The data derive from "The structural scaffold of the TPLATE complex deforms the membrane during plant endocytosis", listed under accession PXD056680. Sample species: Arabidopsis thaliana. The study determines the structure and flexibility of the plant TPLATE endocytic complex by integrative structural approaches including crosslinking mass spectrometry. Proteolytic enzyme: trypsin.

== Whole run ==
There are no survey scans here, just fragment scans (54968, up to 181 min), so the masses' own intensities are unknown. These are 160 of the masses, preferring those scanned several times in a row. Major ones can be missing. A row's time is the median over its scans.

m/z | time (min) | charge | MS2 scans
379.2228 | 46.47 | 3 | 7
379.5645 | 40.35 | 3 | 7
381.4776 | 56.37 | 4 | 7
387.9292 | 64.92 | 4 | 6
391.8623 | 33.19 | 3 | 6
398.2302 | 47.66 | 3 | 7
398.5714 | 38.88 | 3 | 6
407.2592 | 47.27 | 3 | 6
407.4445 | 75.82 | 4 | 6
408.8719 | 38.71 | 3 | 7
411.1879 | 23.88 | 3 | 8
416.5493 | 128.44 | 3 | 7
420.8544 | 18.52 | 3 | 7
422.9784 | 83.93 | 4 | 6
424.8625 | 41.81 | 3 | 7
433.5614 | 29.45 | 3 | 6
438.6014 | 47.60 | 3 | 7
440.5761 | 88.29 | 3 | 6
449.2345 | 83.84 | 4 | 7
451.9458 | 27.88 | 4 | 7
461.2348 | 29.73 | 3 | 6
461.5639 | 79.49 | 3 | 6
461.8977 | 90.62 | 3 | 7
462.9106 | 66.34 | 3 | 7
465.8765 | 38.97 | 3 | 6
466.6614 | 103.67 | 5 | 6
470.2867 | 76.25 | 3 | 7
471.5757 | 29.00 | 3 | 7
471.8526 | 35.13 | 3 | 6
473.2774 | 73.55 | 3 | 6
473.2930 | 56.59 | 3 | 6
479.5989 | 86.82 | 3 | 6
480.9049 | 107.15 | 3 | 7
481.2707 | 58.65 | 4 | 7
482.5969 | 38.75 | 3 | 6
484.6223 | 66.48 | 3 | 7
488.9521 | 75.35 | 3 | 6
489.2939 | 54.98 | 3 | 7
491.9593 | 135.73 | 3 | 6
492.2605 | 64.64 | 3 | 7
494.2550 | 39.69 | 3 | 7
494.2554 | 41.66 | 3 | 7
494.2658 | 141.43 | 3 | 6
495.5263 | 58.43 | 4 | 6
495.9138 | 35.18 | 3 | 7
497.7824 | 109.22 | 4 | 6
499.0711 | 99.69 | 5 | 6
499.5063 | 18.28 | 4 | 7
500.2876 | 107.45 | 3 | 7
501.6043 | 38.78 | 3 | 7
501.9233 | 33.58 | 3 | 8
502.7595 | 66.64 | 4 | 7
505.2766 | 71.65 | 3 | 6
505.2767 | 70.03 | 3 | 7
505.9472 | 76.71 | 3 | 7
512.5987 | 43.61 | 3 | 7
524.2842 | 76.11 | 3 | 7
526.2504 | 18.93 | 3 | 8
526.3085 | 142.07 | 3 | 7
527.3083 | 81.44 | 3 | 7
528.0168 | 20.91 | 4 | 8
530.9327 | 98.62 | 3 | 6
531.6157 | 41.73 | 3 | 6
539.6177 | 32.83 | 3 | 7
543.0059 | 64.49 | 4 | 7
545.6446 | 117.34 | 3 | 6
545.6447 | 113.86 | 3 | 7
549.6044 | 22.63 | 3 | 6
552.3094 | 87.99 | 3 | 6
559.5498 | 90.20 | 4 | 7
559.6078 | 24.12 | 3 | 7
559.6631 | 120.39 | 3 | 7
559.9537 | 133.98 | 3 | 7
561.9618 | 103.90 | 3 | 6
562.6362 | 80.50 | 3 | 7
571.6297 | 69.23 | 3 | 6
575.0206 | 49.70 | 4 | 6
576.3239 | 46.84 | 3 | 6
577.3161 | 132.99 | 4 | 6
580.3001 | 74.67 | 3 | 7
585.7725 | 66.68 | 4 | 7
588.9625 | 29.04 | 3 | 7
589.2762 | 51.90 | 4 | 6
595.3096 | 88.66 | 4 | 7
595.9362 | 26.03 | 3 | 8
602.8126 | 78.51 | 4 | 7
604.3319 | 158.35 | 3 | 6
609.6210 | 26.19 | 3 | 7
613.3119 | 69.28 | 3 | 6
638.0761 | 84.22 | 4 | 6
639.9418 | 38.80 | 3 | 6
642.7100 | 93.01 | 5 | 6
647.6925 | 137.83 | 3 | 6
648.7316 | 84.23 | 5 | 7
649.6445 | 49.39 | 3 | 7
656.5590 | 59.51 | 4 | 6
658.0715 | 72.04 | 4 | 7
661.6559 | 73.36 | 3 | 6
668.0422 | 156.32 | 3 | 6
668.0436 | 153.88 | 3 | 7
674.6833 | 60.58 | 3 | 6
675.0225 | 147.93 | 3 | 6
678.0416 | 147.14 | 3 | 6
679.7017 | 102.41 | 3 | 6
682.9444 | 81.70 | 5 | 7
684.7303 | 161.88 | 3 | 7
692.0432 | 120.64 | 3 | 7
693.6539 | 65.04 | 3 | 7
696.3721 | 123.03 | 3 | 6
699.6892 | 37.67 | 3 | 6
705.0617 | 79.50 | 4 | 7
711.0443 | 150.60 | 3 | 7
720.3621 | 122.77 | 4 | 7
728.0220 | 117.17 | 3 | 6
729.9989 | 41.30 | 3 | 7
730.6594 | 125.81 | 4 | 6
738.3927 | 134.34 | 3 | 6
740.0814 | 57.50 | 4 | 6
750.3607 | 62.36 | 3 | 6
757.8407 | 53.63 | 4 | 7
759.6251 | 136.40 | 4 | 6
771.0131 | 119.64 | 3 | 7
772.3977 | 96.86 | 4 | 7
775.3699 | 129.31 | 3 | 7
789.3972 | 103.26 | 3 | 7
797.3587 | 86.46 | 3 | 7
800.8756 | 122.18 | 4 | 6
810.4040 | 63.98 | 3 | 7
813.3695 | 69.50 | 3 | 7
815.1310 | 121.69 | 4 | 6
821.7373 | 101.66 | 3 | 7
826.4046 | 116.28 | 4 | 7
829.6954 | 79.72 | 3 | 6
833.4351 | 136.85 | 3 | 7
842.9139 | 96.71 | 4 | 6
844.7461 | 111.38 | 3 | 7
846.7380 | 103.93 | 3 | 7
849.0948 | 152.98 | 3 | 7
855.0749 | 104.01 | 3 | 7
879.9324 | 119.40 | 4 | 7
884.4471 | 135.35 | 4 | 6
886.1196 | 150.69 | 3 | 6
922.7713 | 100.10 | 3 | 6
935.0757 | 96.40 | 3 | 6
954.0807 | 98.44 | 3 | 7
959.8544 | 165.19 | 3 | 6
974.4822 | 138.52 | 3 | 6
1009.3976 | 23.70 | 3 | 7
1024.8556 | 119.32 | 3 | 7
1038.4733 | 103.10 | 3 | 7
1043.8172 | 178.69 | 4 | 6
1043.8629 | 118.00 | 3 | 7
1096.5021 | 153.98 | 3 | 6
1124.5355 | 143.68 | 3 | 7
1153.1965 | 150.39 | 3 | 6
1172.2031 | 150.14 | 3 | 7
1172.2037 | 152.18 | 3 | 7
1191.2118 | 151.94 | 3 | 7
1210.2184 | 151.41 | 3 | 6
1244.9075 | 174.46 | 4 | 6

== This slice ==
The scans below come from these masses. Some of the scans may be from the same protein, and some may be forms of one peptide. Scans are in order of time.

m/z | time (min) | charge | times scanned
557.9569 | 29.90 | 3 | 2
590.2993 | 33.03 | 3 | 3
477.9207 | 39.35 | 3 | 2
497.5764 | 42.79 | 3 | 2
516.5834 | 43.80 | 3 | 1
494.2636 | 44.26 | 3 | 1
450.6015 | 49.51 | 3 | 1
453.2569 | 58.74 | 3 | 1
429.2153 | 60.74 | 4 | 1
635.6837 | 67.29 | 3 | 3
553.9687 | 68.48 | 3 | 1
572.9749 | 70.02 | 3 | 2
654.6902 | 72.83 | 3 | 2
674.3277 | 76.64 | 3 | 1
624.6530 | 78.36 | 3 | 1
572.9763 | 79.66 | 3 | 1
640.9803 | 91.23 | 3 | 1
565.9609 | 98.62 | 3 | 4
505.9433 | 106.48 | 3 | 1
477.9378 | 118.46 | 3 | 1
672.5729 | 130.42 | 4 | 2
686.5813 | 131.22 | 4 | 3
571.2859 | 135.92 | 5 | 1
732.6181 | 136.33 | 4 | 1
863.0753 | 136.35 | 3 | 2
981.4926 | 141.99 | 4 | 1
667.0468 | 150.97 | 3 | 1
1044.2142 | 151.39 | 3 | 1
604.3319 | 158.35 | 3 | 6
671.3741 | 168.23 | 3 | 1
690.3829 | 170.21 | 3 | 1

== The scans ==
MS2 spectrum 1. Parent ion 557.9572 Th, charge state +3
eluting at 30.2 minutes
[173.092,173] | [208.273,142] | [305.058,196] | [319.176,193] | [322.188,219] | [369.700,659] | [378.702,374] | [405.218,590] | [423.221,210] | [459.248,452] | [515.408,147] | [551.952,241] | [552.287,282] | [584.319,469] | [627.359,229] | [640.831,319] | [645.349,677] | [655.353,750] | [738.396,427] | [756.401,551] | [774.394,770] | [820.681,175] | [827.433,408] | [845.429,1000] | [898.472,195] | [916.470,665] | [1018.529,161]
First choice: [+57.0215]-RPATTATAAESVHFR
Estimated confidence: 0.65
Next best: something else - 0.35
Protein: hypothetical protein (At1g51580, A0A178WDD2), if the peptide is right
Peak annotations: 322.19 y2 | 459.25 y3 | 645.35 y5 | 774.39 y6 | 845.43 y7 | 423.22 y7++ | 916.47 y8 | 584.32 b5 | 655.35 b6 | 756.40 b7 | 378.70 b7++ | 827.43 b8 | 898.47 b9 | 319.18 b6-H2O++ | 738.40 b7-H2O | 369.70 b7-H2O++ | 405.22 b8-H2O++ | 627.36 a6 | 551.95 precursor-H2O+++ | 552.29 precursor-NH3+++ | 173.09 int. AT

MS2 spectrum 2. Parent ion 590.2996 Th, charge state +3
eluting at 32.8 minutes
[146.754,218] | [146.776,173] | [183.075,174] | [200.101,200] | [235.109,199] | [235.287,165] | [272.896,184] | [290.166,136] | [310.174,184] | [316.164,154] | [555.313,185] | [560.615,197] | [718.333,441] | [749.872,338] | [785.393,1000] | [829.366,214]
First choice: not identified

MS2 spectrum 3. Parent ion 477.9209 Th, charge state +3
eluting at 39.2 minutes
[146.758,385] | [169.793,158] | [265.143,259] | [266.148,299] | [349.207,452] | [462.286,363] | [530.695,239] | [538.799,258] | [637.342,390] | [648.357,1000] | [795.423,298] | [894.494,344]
First choice: NTVPQPFSLATEK
Estimated confidence: 0.60
Next best: something else - 0.40
Protein: Protein WVD2-like 3 (WDL3, Q84WL6), if the peptide is right
Peak annotations: 648.36 y6 | 795.42 y7 | 637.34 b6

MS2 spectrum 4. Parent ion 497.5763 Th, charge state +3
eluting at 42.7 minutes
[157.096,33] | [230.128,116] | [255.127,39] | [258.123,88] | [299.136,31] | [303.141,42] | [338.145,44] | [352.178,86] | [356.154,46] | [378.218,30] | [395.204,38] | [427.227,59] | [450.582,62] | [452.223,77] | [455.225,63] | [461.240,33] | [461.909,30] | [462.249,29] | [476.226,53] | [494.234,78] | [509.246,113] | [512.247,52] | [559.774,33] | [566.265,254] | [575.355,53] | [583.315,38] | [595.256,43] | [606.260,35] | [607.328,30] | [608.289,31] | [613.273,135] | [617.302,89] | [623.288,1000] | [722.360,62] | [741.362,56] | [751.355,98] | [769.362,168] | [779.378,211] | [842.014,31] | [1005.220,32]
First choice: WAPGGSGVGVGGGGGYR
Estimated confidence: 0.99
Next best: none close
Protein: DEAD-box ATP-dependent RNA helicase 37 (RH37, Q84W89)
Peak annotations: 395.20 y3 | 452.22 y4 | 509.25 y5 | 255.13 y5++ | 566.27 y6 | 623.29 y7 | 722.36 y8 | 779.38 y9 | 617.30 y15++ | 258.12 b2 | 613.27 b7 | 769.36 b9 | 606.26 y7-NH3 | 559.77 y14-H2O++ | 608.29 y15-H2O++ | 595.26 b7-H2O | 751.36 b9-H2O | 230.13 a2 | 741.36 a9 | 157.10 int. GV | 299.14 int. PGGS | 356.15 int. PGGSG | 455.23 int. PGGSGV

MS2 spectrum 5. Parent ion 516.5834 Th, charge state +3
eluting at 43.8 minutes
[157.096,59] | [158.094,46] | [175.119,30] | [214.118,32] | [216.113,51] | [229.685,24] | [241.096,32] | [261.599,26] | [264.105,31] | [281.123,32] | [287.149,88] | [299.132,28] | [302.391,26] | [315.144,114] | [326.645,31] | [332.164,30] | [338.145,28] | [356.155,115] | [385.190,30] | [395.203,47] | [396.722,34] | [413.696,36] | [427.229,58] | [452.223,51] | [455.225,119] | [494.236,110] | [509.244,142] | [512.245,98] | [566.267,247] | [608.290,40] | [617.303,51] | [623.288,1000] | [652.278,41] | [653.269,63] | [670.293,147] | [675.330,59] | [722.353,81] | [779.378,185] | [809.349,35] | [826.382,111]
Compared with scan 4, this peptide measures about 57.02 Da heavier. Recurring here: scan 4's y3, y4, y5, y6, y7, y8, y9 and y15++. Shifted by that mass: that scan's b2 to 315.14, b7 to 670.29, b9 to 826.38.
First choice: [+57.0215]-WAPGGSGVGVGGGGGYR
Estimated confidence: 0.75
Next best: something else - 0.25
Protein: DEAD-box ATP-dependent RNA helicase 37 (RH37, Q84W89), if the peptide is right
Peak annotations: 175.12 y1 | 395.20 y3 | 452.22 y4 | 509.24 y5 | 566.27 y6 | 623.29 y7 | 722.35 y8 | 779.38 y9 | 617.30 y15++ | 315.14 b2 | 670.29 b7 | 826.38 b9 | 158.09 y1-NH3 | 608.29 y15-H2O++ | 652.28 b7-H2O | 216.11 a1 | 287.15 a2 | 157.10 int. GV | 214.12 int. GVG | 299.13 int. PGGS | 356.16 int. PGGSG | 455.23 int. PGGSGV

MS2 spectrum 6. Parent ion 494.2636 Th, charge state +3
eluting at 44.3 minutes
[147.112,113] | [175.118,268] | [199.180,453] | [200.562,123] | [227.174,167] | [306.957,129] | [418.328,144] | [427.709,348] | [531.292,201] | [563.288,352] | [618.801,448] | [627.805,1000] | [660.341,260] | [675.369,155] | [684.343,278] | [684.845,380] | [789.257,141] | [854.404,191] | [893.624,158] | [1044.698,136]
First choice: ILEGTLH[+57.0215]EDLQR
Estimated confidence: 0.60
Next best: ILEGTLHE[+57.0215]DLQR - 0.15; something else - 0.25
Too few site-determining ions to place the modification firmly.
Protein: hypothetical protein (AT9943_LOCUS2334, A0A7G2DX04), if the peptide is right
Peak annotations for the leading candidate: 175.12 y1 | 531.29 y4 | 660.34 y5 | 854.40 y6 | 427.71 y6++ | 563.29 y9++ | 627.81 y10++ | 684.34 y11++ | 227.17 b2 | 618.80 y10-H2O++ | 199.18 a2 | 684.85 y11++ isotope

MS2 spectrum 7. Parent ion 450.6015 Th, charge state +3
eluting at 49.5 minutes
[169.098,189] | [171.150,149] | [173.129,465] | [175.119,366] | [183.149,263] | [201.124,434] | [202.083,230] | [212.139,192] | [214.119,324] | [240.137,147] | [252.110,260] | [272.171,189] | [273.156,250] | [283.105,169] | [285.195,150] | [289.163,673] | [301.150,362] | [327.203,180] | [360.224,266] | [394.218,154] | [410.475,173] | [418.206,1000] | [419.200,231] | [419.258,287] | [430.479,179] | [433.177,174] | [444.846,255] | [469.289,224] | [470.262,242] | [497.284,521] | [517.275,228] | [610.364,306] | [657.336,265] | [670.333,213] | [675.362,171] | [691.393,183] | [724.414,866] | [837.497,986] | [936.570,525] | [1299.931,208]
First choice: LSGGVVINIHNVK
Estimated confidence: 0.99
Next best: none close
Protein: CRM-domain containing factor CFM9, mitochondrial (CFM9, Q9LT57)
Peak annotations: 360.22 y3 | 497.28 y4 | 610.36 y5 | 724.41 y6 | 837.50 y7 | 419.26 y7++ | 936.57 y8 | 201.12 b2 | 240.14 b3-H2O | 173.13 a2 | 202.08 int. SGG | 214.12 int. GGV | 301.15 int. SGGV | 327.20 int. VIN

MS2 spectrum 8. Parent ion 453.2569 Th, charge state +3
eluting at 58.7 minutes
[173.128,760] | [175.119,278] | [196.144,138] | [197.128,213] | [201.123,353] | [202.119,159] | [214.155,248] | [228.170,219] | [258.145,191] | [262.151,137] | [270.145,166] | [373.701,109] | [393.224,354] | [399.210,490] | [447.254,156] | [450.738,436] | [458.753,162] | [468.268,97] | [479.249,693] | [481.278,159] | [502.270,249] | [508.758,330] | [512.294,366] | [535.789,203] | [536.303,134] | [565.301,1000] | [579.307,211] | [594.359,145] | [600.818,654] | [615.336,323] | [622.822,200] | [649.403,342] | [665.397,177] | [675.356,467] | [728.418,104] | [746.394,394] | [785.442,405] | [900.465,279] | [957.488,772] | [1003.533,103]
First choice: QILSGLAYLHSR
Estimated confidence: 0.99
Next best: none close
Protein: Mitogen-activated protein kinase kinase 4 (MKK4, O80397)
Peak annotations: 175.12 y1 | 262.15 y2 | 399.21 y3 | 512.29 y4 | 675.36 y5 | 746.39 y6 | 373.70 y6++ | 458.75 y8++ | 1003.53 y9 | 502.27 y9++ | 481.28 b5-H2O | 594.36 b6-H2O | 665.40 b7-H2O | 214.16 a2 | 447.25 precursor-H2O+++ | 258.15 int. LSG

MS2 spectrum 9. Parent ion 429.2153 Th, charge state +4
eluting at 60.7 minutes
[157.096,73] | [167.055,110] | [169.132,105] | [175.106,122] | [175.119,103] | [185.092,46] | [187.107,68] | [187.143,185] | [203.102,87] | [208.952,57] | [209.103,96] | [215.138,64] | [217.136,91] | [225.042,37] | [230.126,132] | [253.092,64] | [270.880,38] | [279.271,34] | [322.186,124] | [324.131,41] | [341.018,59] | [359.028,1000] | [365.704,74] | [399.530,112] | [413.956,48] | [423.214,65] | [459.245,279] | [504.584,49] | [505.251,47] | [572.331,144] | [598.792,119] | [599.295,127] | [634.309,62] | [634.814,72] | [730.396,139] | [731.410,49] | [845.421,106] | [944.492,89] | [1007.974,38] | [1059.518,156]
First choice: TTLMAHDVDSALHFR
Estimated confidence: 0.99
Next best: none close
Protein: Transcription initiation factor TFIID subunit 6b (TAF6B, F4HVA6)
Peak annotations: 175.12 y1 | 322.19 y2 | 459.25 y3 | 230.13 y3++ | 572.33 y4 | 730.40 y6 | 365.70 y6++ | 845.42 y7 | 423.21 y7++ | 944.49 y8 | 1059.52 y9 | 598.79 y10++ | 399.53 y10+++ | 634.31 y11++ | 504.58 y13+++ | 203.10 b2 | 185.09 b2-H2O | 175.11 a2 | 187.14 int. TL-CO | 209.10 int. AH | 215.14 int. TL | 253.09 int. HD | 324.13 int. AHD | 599.30 y10++ isotope | 634.81 y11++ isotope

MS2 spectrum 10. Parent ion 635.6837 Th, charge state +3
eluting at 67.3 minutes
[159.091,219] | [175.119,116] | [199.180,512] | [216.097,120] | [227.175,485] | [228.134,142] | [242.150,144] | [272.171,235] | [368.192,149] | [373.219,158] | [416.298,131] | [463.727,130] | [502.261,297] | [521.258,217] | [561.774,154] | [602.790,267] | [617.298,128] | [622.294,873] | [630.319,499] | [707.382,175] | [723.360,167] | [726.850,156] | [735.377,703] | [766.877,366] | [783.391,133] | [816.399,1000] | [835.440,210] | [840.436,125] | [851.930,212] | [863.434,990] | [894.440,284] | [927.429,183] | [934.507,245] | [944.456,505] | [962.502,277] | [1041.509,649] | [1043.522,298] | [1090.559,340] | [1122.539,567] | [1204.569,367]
First choice: LLIITTQPYTDDDIRK
Estimated confidence: 0.90
Next best: none close
Protein: RuvB-like helicase (AT9943_LOCUS23344, A0A7G2FL66)
Peak annotations: 416.30 y3 | 1122.54 y9 | 561.77 y9++ | 726.85 y12++ | 783.39 y13++ | 227.18 b2 | 199.18 a2

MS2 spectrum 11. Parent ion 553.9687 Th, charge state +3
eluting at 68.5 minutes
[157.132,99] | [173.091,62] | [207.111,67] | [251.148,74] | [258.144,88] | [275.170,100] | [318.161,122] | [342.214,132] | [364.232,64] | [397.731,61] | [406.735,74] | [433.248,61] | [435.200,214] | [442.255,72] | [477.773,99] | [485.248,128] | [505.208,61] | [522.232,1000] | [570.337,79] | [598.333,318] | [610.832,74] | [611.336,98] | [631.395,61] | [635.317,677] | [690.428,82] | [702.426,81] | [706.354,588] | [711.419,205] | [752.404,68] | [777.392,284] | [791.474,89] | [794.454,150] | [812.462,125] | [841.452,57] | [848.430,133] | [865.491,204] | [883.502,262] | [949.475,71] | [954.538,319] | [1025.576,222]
First choice: YAIHLITAAALSC[+57.0215]QK
Estimated confidence: 0.99
Next best: none close
Protein: RuvB-like helicase (AT9943_LOCUS23344, A0A7G2FL66)
Peak annotations: 275.17 y2 | 435.20 y3 | 522.23 y4 | 635.32 y5 | 318.16 y5++ | 706.35 y6 | 777.39 y7 | 848.43 y8 | 949.48 y9 | 485.25 b4 | 598.33 b5 | 711.42 b6 | 812.46 b7 | 406.74 b7++ | 883.50 b8 | 442.26 b8++ | 954.54 b9 | 477.77 b9++ | 1025.58 b10 | 258.14 y2-NH3 | 505.21 y4-NH3 | 794.45 b7-H2O | 397.73 b7-H2O++ | 865.49 b8-H2O | 433.25 b8-H2O++ | 207.11 a2 | 570.34 a5 | 173.09 int. TA | 251.15 int. IH | 364.23 int. IHL

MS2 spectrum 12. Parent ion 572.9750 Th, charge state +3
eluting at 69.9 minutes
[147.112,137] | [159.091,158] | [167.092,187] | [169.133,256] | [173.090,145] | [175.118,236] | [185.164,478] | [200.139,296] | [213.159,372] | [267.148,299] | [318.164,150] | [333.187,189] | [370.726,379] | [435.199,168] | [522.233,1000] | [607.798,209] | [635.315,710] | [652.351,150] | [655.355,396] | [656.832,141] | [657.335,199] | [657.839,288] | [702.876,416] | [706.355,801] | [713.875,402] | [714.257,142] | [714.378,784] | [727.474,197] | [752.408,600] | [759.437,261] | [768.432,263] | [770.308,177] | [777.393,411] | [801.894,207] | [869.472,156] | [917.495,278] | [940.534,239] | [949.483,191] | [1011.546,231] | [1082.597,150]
Against scan 11, this peptide measures about 57.02 Da heavier. Shared peaks include that scan's y3, y4, y5, y5++, y6, y7 and y9. Shifted by that mass: that scan's b5 to 655.36, b6 to 768.43, b7 to 869.47, b8 to 940.53, b9 to 1011.55.
First choice: YAIH[+57.0215]LITAAALSC[+57.0215]QK
Estimated confidence: 0.55
Next best: [+57.0215]-YAIHLITAAALSC[+57.0215]QK - 0.15; something else - 0.30
Too few site-determining ions to place the modification firmly.
Protein: RuvB-like helicase (AT9943_LOCUS23344, A0A7G2FL66), if the peptide is right
Peak annotations for the leading candidate: 147.11 y1 | 435.20 y3 | 522.23 y4 | 635.32 y5 | 318.16 y5++ | 706.36 y6 | 777.39 y7 | 949.48 y9 | 655.36 b5 | 768.43 b6 | 869.47 b7 | 940.53 b8 | 1011.55 b9 | 1082.60 b10 | 173.09 int. TA

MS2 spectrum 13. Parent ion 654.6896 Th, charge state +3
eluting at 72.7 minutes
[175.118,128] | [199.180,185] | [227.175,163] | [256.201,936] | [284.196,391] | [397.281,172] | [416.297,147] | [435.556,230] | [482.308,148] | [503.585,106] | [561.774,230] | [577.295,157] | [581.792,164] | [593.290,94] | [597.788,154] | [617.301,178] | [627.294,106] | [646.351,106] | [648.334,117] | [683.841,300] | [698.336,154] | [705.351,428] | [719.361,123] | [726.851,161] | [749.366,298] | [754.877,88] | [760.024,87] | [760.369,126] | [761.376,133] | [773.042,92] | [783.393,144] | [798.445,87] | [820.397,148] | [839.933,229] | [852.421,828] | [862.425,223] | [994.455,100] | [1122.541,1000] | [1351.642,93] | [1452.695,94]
Compared with scan 10, this peptide measures about 57.02 Da heavier. Shared peaks include that scan's y3, y9, y9++, y12++ and y13++. Shifted by that mass: scan 10's b2 to 284.20.
First choice: [+57.0215]-LLIITTQPYTDDDIRK
Estimated confidence: 0.65
Next best: something else - 0.35
Protein: RuvB-like helicase (AT9943_LOCUS23344, A0A7G2FL66), if the peptide is right
Peak annotations: 416.30 y3 | 646.35 y5 | 761.38 y6 | 862.43 y7 | 1122.54 y9 | 561.77 y9++ | 1351.64 y11 | 1452.70 y12 | 726.85 y12++ | 783.39 y13++ | 839.93 y14++ | 284.20 b2 | 397.28 b3 | 256.20 a2 | 199.18 int. LI-CO | 227.18 int. LI

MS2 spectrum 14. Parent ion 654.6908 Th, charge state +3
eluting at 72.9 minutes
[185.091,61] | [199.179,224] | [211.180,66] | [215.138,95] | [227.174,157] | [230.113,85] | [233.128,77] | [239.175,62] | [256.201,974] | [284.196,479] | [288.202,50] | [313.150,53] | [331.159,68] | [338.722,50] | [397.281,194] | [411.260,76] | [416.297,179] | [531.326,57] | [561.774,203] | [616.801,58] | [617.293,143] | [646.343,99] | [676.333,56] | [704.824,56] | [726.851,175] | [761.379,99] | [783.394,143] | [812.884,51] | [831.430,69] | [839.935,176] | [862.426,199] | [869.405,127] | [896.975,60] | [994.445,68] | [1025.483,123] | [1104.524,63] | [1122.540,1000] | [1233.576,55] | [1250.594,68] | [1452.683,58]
Compared with scan 10, this peptide measures about 57.02 Da heavier. Shared peaks include that scan's y3, y9, y9++, y12++ and y13++. Moved by the same mass: that scan's b2 to 284.20.
First choice: [+57.0215]-LLIITTQPYTDDDIRK
Estimated confidence: 0.70
Next best: something else - 0.30
Protein: RuvB-like helicase (AT9943_LOCUS23344, A0A7G2FL66), if the peptide is right
Peak annotations: 416.30 y3 | 531.33 y4 | 761.38 y6 | 862.43 y7 | 1025.48 y8 | 1122.54 y9 | 561.77 y9++ | 1250.59 y10 | 676.33 y11++ | 1452.68 y12 | 726.85 y12++ | 783.39 y13++ | 839.94 y14++ | 284.20 b2 | 397.28 b3 | 1104.52 y9-H2O | 1233.58 y10-NH3 | 616.80 y10-H2O++ | 617.29 y10-NH3++ | 831.43 y14-NH3++ | 256.20 a2 | 199.18 int. LI-CO | 215.14 int. IT | 227.17 int. LI | 230.11 int. TQ | 313.15 int. TTQ-H2O | 331.16 int. TTQ

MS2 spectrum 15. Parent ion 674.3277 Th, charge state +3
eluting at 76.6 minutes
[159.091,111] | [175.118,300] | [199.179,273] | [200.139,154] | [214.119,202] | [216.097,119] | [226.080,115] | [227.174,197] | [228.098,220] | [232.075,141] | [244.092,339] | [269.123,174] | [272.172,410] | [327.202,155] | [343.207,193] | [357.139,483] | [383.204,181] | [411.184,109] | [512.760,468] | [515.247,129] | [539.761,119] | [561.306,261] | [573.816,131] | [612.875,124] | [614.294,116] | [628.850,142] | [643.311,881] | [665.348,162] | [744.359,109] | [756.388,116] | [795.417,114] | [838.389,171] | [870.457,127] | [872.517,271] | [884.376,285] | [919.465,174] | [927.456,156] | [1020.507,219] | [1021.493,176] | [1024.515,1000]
First choice: [+42.0106]-ANEVNANELPGNIGAGDAPR
Estimated confidence: 0.99
Next best: none close
Protein: F2J6.11 protein (F2J6.11, Q9MA70)
Peak annotations: 175.12 y1 | 272.17 y2 | 343.21 y3 | 515.25 y5 | 643.31 y7 | 756.39 y8 | 927.46 y10 | 1024.52 y11 | 512.76 y11++ | 228.10 b2 | 357.14 b3 | 884.38 b8 | 214.12 int. VN | 216.10 int. NE-CO | 226.08 int. NE-H2O | 244.09 int. NE | 269.12 int. PGN

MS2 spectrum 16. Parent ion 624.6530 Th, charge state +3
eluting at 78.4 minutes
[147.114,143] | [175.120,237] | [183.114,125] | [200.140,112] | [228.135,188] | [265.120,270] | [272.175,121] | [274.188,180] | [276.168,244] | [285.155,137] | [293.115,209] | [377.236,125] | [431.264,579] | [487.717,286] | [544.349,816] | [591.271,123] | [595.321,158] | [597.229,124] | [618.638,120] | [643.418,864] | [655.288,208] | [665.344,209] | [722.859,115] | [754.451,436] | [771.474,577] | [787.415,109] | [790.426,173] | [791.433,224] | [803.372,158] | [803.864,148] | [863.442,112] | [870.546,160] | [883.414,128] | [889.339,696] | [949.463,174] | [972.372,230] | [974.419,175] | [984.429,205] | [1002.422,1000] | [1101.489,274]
First choice: YESQHDEIVQVIGNLK
Estimated confidence: 0.99
Next best: none close
Protein: hypothetical protein (At1g51580, A0A178WDD2)
Peak annotations: 147.11 y1 | 431.26 y4 | 544.35 y5 | 643.42 y6 | 771.47 y7 | 870.55 y8 | 790.43 y14++ | 293.12 b2 | 889.34 b7 | 1002.42 b8 | 1101.49 b9 | 754.45 y7-NH3 | 265.12 a2 | 200.14 int. VQ-CO | 228.14 int. VQ | 285.16 int. IGN

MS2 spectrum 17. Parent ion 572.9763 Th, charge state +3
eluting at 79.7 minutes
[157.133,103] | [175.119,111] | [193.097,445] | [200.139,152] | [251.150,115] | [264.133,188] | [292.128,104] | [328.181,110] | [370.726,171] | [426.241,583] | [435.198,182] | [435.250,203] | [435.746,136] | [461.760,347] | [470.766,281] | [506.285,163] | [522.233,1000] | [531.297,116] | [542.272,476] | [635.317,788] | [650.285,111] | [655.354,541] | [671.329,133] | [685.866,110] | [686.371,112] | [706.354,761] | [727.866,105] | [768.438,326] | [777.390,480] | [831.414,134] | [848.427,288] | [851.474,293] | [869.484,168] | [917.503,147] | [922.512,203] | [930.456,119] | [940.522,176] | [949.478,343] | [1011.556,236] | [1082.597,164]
First choice: YAIH[+57.0215]LITAAALSC[+57.0215]QK
Estimated confidence: 0.30
Next best: [+57.0215]-YAIHLITAAALSC[+57.0215]QK - 0.30; something else - 0.40
Too few site-determining ions to place the modification firmly.
Protein: RuvB-like helicase (AT9943_LOCUS23344, A0A7G2FL66), if the peptide is right
Peak annotations for the leading candidate: 435.20 y3 | 522.23 y4 | 635.32 y5 | 706.35 y6 | 777.39 y7 | 848.43 y8 | 949.48 y9 | 542.27 b4 | 655.35 b5 | 328.18 b5++ | 768.44 b6 | 869.48 b7 | 435.25 b7++ | 940.52 b8 | 470.77 b8++ | 1011.56 b9 | 506.29 b9++ | 1082.60 b10 | 851.47 b7-H2O | 426.24 b7-H2O++ | 922.51 b8-H2O | 461.76 b8-H2O++

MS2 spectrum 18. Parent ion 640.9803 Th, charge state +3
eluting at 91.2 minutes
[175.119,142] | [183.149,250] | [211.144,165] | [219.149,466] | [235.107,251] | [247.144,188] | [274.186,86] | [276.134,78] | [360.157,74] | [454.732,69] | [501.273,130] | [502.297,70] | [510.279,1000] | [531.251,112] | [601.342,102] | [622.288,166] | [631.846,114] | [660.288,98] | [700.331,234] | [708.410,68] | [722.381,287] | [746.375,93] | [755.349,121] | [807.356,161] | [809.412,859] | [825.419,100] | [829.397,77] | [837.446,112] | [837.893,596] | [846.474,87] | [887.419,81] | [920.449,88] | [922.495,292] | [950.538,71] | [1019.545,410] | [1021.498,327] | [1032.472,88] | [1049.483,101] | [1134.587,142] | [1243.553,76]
First choice: FVFQGVH[+57.0215]EIFEGSPDR
Estimated confidence: 0.90
Next best: none close
Protein: At1g15730/F7H2_7 (At1g15730, Q9LMR1)
Peak annotations: 175.12 y1 | 531.25 y5 | 660.29 y6 | 807.36 y7 | 920.45 y8 | 1049.48 y9 | 1243.55 y10 | 622.29 y10++ | 700.33 y12++ | 837.89 y14++ | 887.42 y15++ | 247.14 b2 | 1032.47 y9-NH3 | 755.35 y13-H2O++ | 829.40 y14-NH3++ | 219.15 a2

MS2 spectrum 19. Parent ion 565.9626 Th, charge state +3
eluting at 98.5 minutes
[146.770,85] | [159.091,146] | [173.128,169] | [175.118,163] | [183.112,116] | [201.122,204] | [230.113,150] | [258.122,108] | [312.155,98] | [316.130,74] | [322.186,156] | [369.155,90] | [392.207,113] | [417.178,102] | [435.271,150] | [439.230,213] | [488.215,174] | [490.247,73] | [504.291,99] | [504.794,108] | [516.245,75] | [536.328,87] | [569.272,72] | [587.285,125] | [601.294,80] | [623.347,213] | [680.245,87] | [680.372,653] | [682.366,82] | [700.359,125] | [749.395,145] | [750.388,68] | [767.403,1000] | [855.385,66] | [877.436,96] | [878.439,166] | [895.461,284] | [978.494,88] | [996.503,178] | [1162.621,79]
First choice: VTEWALTQSGSTLFR
Estimated confidence: 0.99
Next best: none close
Protein: Transcription initiation factor TFIID subunit 6b (TAF6B, F4HVA6)
Peak annotations: 175.12 y1 | 322.19 y2 | 435.27 y3 | 623.35 y5 | 680.37 y6 | 767.40 y7 | 895.46 y8 | 996.50 y9 | 201.12 b2 | 516.25 b4 | 587.29 b5 | 700.36 b6 | 749.40 y7-H2O | 878.44 y8-NH3 | 439.23 y8-H2O++ | 978.49 y9-H2O | 490.25 y9-NH3++ | 1162.62 y11-H2O | 183.11 b2-H2O | 312.16 b3-H2O | 569.27 b5-H2O | 173.13 a2 | 230.11 int. TQ | 258.12 int. WA | 316.13 int. EW | 417.18 int. TEW | 488.22 int. TEWA | 159.09 imm. W

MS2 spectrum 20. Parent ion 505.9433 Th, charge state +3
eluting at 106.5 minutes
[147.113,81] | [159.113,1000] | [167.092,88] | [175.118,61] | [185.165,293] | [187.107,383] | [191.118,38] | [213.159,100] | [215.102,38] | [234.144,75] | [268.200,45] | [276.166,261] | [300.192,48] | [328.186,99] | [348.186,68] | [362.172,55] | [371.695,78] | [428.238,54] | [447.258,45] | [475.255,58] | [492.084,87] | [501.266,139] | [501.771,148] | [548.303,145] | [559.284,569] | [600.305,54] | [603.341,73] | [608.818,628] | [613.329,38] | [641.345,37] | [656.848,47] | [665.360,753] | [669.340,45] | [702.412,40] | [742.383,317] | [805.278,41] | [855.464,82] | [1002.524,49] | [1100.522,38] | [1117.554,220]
First choice: SVIVDFIH[+57.0215]SLNSK
Estimated confidence: 0.90
Next best: none close
Protein: Protein EXORDIUM-like 2 (EXL2, Q9FE06)
Peak annotations: 147.11 y1 | 234.14 y2 | 348.19 y3 | 548.30 y5 | 742.38 y6 | 371.70 y6++ | 855.46 y7 | 428.24 y7++ | 501.77 y8++ | 1117.55 y9 | 559.28 y9++ | 608.82 y10++ | 665.36 y11++ | 187.11 b2 | 300.19 b3 | 600.31 y10-NH3++ | 656.85 y11-NH3++ | 159.11 a2 | 185.17 int. VI-CO | 213.16 int. VI | 215.10 int. VD | 328.19 int. IVD | 362.17 int. VDF | 475.26 int. IVDF

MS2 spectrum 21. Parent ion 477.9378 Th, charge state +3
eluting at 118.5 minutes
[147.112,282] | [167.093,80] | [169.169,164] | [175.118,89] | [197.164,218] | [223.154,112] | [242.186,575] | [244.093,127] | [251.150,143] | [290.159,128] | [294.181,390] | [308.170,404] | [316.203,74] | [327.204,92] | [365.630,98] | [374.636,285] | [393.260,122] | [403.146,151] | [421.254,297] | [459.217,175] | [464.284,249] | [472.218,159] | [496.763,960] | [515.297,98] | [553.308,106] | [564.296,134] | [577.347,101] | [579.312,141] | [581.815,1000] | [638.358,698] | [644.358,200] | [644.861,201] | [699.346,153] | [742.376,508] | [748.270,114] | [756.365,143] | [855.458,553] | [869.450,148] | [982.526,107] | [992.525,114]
First choice: [+43.0058]-LIGLHLYDGLFK
Estimated confidence: 0.90
Next best: none close
Protein: DNA damage-binding protein 1a (DDB1A, Q9M0V3)
Peak annotations: 147.11 y1 | 294.18 y2 | 464.28 y4 | 579.31 y5 | 290.16 y5++ | 742.38 y6 | 855.46 y7 | 992.53 y8 | 496.76 y8++ | 553.31 y9++ | 581.82 y10++ | 638.36 y11++ | 327.20 b3 | 577.35 b5 | 242.19 a2 | 223.15 int. LH-CO | 251.15 int. LH | 308.17 int. GLH | 421.25 int. IGLH

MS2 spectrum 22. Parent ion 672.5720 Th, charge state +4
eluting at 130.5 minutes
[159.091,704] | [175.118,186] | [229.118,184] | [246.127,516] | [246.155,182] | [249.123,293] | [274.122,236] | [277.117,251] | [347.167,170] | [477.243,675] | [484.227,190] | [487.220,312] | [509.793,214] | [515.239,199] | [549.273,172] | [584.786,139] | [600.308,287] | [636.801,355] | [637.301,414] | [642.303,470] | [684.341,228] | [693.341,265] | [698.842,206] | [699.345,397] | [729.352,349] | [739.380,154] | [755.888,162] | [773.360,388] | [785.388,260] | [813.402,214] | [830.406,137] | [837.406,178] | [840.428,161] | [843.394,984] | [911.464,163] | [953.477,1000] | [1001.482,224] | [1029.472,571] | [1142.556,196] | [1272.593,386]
First choice: RGADSLENWLC[+57.0215]IN[+0.9840]GFPATSIHGDR
Estimated confidence: 0.95
Next best: none close
Protein: DEAD-box ATP-dependent RNA helicase 37 (RH37, Q84W89)
Peak annotations: 175.12 y1 | 347.17 y3 | 484.23 y4 | 684.34 y6 | 785.39 y7 | 953.48 y9 | 477.24 y9++ | 1272.59 y12 | 636.80 y12++ | 693.34 y13++ | 773.36 y14++ | 487.22 b5 | 600.31 b6 | 729.35 b7 | 843.39 b8 | 1029.47 b9 | 515.24 b9++ | 1142.56 b10 | 1001.48 a9 | 229.12 int. IN[+0.9840] | 246.13 int. LC[+57.0215]-CO | 274.12 int. LC[+57.0215] | 159.09 imm. W | 637.30 y12++ isotope

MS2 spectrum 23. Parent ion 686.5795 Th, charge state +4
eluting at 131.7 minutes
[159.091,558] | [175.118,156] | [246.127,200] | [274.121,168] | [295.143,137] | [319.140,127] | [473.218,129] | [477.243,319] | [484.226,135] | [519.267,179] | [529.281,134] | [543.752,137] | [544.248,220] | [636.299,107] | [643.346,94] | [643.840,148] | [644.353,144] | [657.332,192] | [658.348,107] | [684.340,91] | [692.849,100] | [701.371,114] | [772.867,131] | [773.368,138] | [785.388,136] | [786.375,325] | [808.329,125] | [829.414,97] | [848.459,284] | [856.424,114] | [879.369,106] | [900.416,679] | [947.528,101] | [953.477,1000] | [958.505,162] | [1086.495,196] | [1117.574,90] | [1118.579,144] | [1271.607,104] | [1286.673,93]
Compared with scan 22, this peptide measures about 56.03 Da heavier. Shared peaks include that scan's y1, y4, y6, y7, y9 and y9++.
First choice: [+57.0215]-RGADSLENWLC[+57.0215]INGFPATSIHGDR
Estimated confidence: 0.50
Next best: RGAD[+57.0215]SLENWLC[+57.0215]INGFPATSIHGDR - 0.10; something else - 0.40
Too few site-determining ions to place the modification firmly.
Protein: DEAD-box ATP-dependent RNA helicase 37 (RH37, Q84W89), if the peptide is right
Peak annotations for the leading candidate: 175.12 y1 | 484.23 y4 | 684.34 y6 | 785.39 y7 | 856.42 y8 | 953.48 y9 | 477.24 y9++ | 1271.61 y12 | 636.30 y12++ | 692.85 y13++ | 772.87 y14++ | 829.41 y15++ | 544.25 b5 | 657.33 b6 | 786.38 b7 | 900.42 b8 | 1086.50 b9 | 543.75 b9++ | 246.13 int. LC[+57.0215]-CO | 274.12 int. LC[+57.0215] | 319.14 int. NGF | 159.09 imm. W | 773.37 y14++ isotope

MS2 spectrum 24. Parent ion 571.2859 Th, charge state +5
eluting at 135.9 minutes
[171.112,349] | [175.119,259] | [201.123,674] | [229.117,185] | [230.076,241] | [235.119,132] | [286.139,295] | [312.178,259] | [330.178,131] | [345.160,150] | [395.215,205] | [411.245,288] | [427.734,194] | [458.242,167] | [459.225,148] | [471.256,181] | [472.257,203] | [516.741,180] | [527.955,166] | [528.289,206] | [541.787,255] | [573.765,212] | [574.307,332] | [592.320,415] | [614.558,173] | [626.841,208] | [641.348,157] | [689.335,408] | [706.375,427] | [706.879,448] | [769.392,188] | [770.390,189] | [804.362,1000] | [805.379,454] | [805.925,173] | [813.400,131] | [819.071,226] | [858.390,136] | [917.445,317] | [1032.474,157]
First choice: GLDIPHVAHVVNFD[-18.0106]LPNDIDDYVHR
Estimated confidence: 0.80
Next best: something else - 0.20
Protein: DEAD-box ATP-dependent RNA helicase 37 (RH37, Q84W89) (or a close relative), if the peptide is right
Peak annotations: 175.12 y1 | 312.18 y2 | 411.25 y3 | 574.31 y4 | 689.34 y5 | 804.36 y6 | 917.45 y7 | 459.23 y7++ | 1032.47 y8 | 516.74 y8++ | 573.77 y9++ | 171.11 b2 | 286.14 b3 | 626.84 b12++ | 201.12 int. LD-CO | 229.12 int. LD | 230.08 int. ND | 235.12 int. PH | 641.35 int. PHVAHV

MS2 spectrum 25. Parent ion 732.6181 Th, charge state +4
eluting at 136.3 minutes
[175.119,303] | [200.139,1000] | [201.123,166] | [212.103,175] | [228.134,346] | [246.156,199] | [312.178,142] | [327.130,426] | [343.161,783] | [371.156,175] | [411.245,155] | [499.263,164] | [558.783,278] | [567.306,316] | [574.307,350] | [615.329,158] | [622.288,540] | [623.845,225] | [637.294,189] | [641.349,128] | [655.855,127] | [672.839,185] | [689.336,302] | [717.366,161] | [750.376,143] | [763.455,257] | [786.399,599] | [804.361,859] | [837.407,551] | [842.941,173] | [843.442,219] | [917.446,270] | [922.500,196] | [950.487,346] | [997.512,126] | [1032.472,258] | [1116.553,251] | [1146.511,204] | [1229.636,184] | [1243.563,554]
First choice: [+57.0215]-GLDIPHVAHVVNFDLPNDIDDYVHR
Estimated confidence: 0.70
Next best: something else - 0.30
Protein: DEAD-box ATP-dependent RNA helicase 37 (RH37, Q84W89) (or a close relative), if the peptide is right
Peak annotations: 175.12 y1 | 312.18 y2 | 411.25 y3 | 574.31 y4 | 689.34 y5 | 804.36 y6 | 917.45 y7 | 1032.47 y8 | 1146.51 y9 | 1243.56 y10 | 622.29 y10++ | 228.13 b2 | 343.16 b3 | 997.51 b9 | 499.26 b9++ | 786.40 b14++ | 842.94 b15++ | 200.14 a2 | 212.10 int. PN | 327.13 int. PND | 641.35 int. PHVAHV | 843.44 b15++ isotope

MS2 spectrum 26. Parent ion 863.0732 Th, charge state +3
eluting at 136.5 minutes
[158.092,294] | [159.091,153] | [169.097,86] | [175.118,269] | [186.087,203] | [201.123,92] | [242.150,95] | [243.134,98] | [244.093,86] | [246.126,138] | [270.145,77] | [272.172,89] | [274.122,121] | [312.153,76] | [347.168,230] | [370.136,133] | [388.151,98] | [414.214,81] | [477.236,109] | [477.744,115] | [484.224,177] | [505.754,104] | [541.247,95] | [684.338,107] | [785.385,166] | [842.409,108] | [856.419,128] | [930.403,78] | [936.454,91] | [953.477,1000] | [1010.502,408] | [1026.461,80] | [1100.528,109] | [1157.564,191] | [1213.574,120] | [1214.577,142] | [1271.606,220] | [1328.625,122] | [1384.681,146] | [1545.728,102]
Compared with scan 22, this peptide measures about 100.06 Da lighter. Recurring here: scan 22's y1, y3, y4, y6, y7, y9 and y9++.
First choice: [+57.0215]-GADSLENWLC[+57.0215]INGFPATSIHGDR
Estimated confidence: 0.70
Next best: something else - 0.30
Protein: DEAD-box ATP-dependent RNA helicase 37 (RH37, Q84W89), if the peptide is right
Peak annotations: 175.12 y1 | 347.17 y3 | 484.22 y4 | 684.34 y6 | 785.39 y7 | 856.42 y8 | 953.48 y9 | 477.24 y9++ | 1100.53 y10 | 1157.56 y11 | 1271.61 y12 | 1384.68 y13 | 186.09 b2 | 388.15 b4 | 930.40 b8 | 936.45 y9-NH3 | 370.14 b4-H2O | 1026.46 b9-NH3 | 158.09 a2 | 169.10 int. PA | 201.12 int. SL | 243.13 int. LE | 244.09 int. EN | 246.13 int. LC[+57.0215]-CO | 270.15 int. PAT | 274.12 int. LC[+57.0215] | 414.21 int. NWL | 159.09 imm. W

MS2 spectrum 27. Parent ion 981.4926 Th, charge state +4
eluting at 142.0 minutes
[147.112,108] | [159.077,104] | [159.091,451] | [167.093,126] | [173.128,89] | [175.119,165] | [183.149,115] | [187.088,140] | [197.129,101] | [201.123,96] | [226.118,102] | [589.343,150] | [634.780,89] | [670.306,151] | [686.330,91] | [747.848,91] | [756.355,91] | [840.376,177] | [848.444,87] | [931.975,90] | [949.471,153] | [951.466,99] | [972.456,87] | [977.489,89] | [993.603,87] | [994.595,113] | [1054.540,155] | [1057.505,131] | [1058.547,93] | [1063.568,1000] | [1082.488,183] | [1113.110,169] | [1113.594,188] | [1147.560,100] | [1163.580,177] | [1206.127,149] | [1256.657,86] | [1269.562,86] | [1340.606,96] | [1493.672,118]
First choice: SIENAHEDSVWAATWVPATEDRPALLLTGSLDETVK via the M+1 peak
Estimated confidence: 0.90
Next best: none close
Protein: WD repeat-containing protein VIP3 (VIP3, Q9SZQ5)
Peak annotations: 147.11 y1 | 848.44 y8 | 949.47 y9 | 1063.57 y20++ | 1113.11 y21++ | 1206.13 y22++ | 1256.66 y23++ | 201.12 b2 | 1082.49 b10 | 634.78 b11++ | 670.31 b12++ | 756.36 b14++ | 1493.67 b14-H2O | 840.38 b15-H2O++ | 173.13 a2 | 159.08 int. TG | 197.13 int. VP | 159.09 imm. W

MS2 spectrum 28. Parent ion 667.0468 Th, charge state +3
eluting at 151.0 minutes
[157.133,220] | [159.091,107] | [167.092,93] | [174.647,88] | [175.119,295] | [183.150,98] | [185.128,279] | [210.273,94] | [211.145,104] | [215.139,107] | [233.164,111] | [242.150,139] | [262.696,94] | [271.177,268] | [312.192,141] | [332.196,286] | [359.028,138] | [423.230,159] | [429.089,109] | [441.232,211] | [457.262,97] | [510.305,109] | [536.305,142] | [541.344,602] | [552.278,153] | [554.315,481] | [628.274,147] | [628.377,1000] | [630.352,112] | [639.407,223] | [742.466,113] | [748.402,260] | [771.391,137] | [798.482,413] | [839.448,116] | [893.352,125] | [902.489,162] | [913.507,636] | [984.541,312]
First choice: ALFISELGALADGISPGVIR
Estimated confidence: 0.90
Next best: none close
Protein: Uncharacterized protein At3g15351 (At3g15351, Q84WR6)
Peak annotations: 175.12 y1 | 541.34 y5 | 271.18 y5++ | 628.38 y6 | 798.48 y8 | 913.51 y9 | 457.26 y9++ | 984.54 y10 | 185.13 b2 | 332.20 b3 | 902.49 b9 | 157.13 a2 | 242.15 int. LGA

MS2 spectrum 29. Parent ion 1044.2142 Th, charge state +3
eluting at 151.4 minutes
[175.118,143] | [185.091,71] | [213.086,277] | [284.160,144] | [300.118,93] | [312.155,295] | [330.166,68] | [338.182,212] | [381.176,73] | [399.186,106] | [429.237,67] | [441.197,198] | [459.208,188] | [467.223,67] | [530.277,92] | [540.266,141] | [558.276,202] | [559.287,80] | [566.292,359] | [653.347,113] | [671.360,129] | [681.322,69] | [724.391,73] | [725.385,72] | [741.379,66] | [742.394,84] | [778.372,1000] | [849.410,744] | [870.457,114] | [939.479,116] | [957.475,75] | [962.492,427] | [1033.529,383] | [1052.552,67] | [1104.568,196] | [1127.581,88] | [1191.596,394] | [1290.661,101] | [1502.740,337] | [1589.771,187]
First choice: ESIEVIAQSIGLSTLSPDVSAALAPDVEYR
Estimated confidence: 0.99
Next best: none close
Protein: Transcription initiation factor TFIID subunit 6b (TAF6B, F4HVA6)
Peak annotations: 175.12 y1 | 338.18 y2 | 467.22 y3 | 566.29 y4 | 681.32 y5 | 778.37 y6 | 849.41 y7 | 962.49 y8 | 1033.53 y9 | 1104.57 y10 | 1191.60 y11 | 1290.66 y12 | 1502.74 y14 | 1589.77 y15 | 330.17 b3 | 459.21 b4 | 558.28 b5 | 671.36 b6 | 742.39 b7 | 870.46 b8 | 1127.58 b11 | 381.18 y6-NH3++ | 312.16 b3-H2O | 441.20 b4-H2O | 540.27 b5-H2O | 653.35 b6-H2O | 724.39 b7-H2O | 939.48 b9-H2O | 1052.55 b10-H2O | 530.28 a5 | 185.09 int. SP | 213.09 int. PD | 300.12 int. SPD | 399.19 int. SPDV | 429.24 int. SIEV

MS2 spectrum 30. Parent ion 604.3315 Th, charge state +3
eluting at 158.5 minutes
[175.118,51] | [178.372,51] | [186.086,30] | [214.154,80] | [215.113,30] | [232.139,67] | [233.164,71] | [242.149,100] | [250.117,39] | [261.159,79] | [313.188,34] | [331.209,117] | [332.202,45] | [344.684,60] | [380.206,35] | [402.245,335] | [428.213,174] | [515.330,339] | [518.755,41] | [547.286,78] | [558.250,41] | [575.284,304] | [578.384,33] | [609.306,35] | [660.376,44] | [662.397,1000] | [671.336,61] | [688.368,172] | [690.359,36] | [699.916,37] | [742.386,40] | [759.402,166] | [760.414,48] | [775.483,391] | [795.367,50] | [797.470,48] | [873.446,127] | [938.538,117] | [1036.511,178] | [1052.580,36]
First choice: [+57.0215]-LAADFLANYIFLAVGR
Estimated confidence: 0.70
Next best: something else - 0.30
Protein: DEAD-box ATP-dependent RNA helicase 37 (RH37, Q84W89), if the peptide is right
Peak annotations: 175.12 y1 | 232.14 y2 | 331.21 y3 | 402.25 y4 | 515.33 y5 | 662.40 y6 | 775.48 y7 | 938.54 y8 | 1052.58 y9 | 242.15 b2 | 313.19 b3 | 428.21 b4 | 575.28 b5 | 688.37 b6 | 759.40 b7 | 873.45 b8 | 1036.51 b9 | 215.11 y2-NH3 | 214.15 a2 | 547.29 a5 | 186.09 int. AN | 233.16 int. FL-CO | 261.16 int. FL

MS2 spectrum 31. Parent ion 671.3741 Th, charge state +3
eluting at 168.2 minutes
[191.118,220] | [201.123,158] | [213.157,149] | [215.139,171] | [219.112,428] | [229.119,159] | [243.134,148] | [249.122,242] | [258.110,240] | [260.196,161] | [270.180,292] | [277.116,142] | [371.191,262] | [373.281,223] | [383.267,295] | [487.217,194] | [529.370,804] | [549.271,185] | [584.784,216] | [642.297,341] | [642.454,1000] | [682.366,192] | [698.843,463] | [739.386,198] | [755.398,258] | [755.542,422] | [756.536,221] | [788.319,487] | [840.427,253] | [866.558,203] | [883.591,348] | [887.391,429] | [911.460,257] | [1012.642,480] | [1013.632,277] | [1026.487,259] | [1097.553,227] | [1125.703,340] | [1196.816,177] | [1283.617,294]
First choice: FAEYYNVLEQILGVLIK
Estimated confidence: 0.99
Next best: none close
Protein: AUGMIN subunit 4 (AUG4, Q8GYM3)
Peak annotations: 260.20 y2 | 373.28 y3 | 529.37 y5 | 642.45 y6 | 755.54 y7 | 883.59 y8 | 1012.64 y9 | 219.11 b2 | 788.32 b6 | 887.39 b7 | 866.56 y8-NH3 | 191.12 a2 | 215.14 int. LE-CO | 243.13 int. LE | 258.11 int. EQ | 270.18 int. LGV | 371.19 int. LEQ | 383.27 int. ILGV
Probably co-isolated: EFLDLIDAADATGHADIAR (3+), giving 277.12 b2 | 682.37 y6 | 739.39 y7 | 840.43 y8 | 1026.49 y10

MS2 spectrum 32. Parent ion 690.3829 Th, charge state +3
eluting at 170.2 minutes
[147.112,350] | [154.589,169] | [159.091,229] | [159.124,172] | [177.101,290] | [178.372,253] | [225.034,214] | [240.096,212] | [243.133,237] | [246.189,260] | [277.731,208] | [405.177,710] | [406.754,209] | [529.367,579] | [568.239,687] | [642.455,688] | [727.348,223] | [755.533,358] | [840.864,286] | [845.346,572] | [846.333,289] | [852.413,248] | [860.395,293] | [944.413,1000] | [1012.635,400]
Against scan 31, the neutral mass is about 57.03 Da heavier. The peaks in common include scan 31's y5, y6, y7 and y9. Shifted by that mass: scan 31's b6 to 845.35, b7 to 944.41.
First choice: [+57.0215]-FAEYYNVLEQILGVLIK
Estimated confidence: 0.70
Next best: something else - 0.30
Protein: AUGMIN subunit 4 (AUG4, Q8GYM3), if the peptide is right
Peak annotations: 147.11 y1 | 529.37 y5 | 642.46 y6 | 755.53 y7 | 1012.64 y9 | 405.18 b3 | 568.24 b4 | 845.35 b6 | 944.41 b7 | 177.10 a1 | 243.13 int. LE

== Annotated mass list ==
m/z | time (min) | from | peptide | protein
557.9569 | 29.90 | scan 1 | [+57.0215]-RPATTATAAESVHFR (uncertain) | hypothetical protein (A0A178WDD2), if the peptide is right
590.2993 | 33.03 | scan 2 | unassigned | -
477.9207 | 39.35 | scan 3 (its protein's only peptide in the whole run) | NTVPQPFSLATEK (uncertain) | WDL3, if the peptide is right (rests on one peptide)
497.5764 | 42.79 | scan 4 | WAPGGSGVGVGGGGGYR | RH37
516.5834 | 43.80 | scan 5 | [+57.0215]-WAPGGSGVGVGGGGGYR (uncertain) | RH37, if the peptide is right
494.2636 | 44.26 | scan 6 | ILEGTLH[+57.0215]EDLQR (uncertain) | hypothetical protein (A0A7G2DX04), if the peptide is right
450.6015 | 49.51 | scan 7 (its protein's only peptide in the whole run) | LSGGVVINIHNVK | CFM9 (rests on one peptide)
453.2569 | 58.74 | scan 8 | QILSGLAYLHSR | MKK4
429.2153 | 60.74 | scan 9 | TTLMAHDVDSALHFR | TAF6B
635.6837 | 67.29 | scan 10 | LLIITTQPYTDDDIRK | RuvB-like helicase (A0A7G2FL66)
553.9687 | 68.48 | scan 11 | YAIHLITAAALSC[+57.0215]QK | RuvB-like helicase (A0A7G2FL66)
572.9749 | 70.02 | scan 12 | YAIH[+57.0215]LITAAALSC[+57.0215]QK (uncertain) | RuvB-like helicase (A0A7G2FL66), if the peptide is right
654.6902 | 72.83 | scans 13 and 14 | [+57.0215]-LLIITTQPYTDDDIRK (uncertain) | RuvB-like helicase (A0A7G2FL66), if the peptide is right
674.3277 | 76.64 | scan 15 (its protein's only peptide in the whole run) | [+42.0106]-ANEVNANELPGNIGAGDAPR | F2J6.11 (rests on one peptide)
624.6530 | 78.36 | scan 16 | YESQHDEIVQVIGNLK | hypothetical protein (A0A178WDD2)
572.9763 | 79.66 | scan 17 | YAIH[+57.0215]LITAAALSC[+57.0215]QK (only a guess) | RuvB-like helicase (A0A7G2FL66), if the peptide is right
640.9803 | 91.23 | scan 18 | FVFQGVH[+57.0215]EIFEGSPDR | At1g15730/F7H2_7 (Q9LMR1)
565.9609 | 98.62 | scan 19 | VTEWALTQSGSTLFR | TAF6B
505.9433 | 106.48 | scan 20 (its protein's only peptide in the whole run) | SVIVDFIH[+57.0215]SLNSK | EXL2 (rests on one peptide)
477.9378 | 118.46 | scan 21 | [+43.0058]-LIGLHLYDGLFK | DDB1A
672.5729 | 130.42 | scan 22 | RGADSLENWLC[+57.0215]IN[+0.9840]GFPATSIHGDR | RH37
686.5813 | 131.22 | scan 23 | [+57.0215]-RGADSLENWLC[+57.0215]INGFPATSIHGDR (uncertain) | RH37, if the peptide is right
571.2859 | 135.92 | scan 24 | GLDIPHVAHVVNFD[-18.0106]LPNDIDDYVHR (uncertain) | RH37 (or a close relative), if the peptide is right
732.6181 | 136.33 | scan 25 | [+57.0215]-GLDIPHVAHVVNFDLPNDIDDYVHR (uncertain) | RH37 (or a close relative), if the peptide is right
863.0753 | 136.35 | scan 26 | [+57.0215]-GADSLENWLC[+57.0215]INGFPATSIHGDR (uncertain) | RH37, if the peptide is right
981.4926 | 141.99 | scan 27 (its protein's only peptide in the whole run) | SIENAHEDSVWAATWVPATEDRPALLLTGSLDETVK via the M+1 peak | VIP3 (rests on one peptide)
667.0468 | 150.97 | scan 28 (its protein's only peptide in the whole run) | ALFISELGALADGISPGVIR | Uncharacterized protein At3g15351 (Q84WR6) (rests on one peptide)
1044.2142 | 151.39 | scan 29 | ESIEVIAQSIGLSTLSPDVSAALAPDVEYR | TAF6B
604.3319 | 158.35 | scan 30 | [+57.0215]-LAADFLANYIFLAVGR (uncertain) | RH37, if the peptide is right
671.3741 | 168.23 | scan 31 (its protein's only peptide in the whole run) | FAEYYNVLEQILGVLIK | AUG4 (rests on one peptide)
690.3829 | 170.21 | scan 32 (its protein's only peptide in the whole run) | [+57.0215]-FAEYYNVLEQILGVLIK (uncertain) | AUG4, if the peptide is right (rests on one peptide)

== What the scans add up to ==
- Scans 4 and 22: 2 peptides of DEAD-box ATP-dependent RNA helicase 37 (RH37, Q84W89). These scans cover residues 65-81 and 429-452 of its 633 residues. Scans 5, 23, 24, 25, 26 and 30 may belong here too.
- Scans 9, 19 and 29: 3 peptides of Transcription initiation factor TFIID subunit 6b (TAF6B, F4HVA6). These scans cover residues 5-34, 75-89 and 191-205 of its 527 residues.
- Scans 10 and 11: 2 peptides of RuvB-like helicase (AT9943_LOCUS23344, A0A7G2FL66). These scans cover residues 328-343 and 375-389 of its 570 residues. Scans 12, 13, 14 and 17 may belong here too.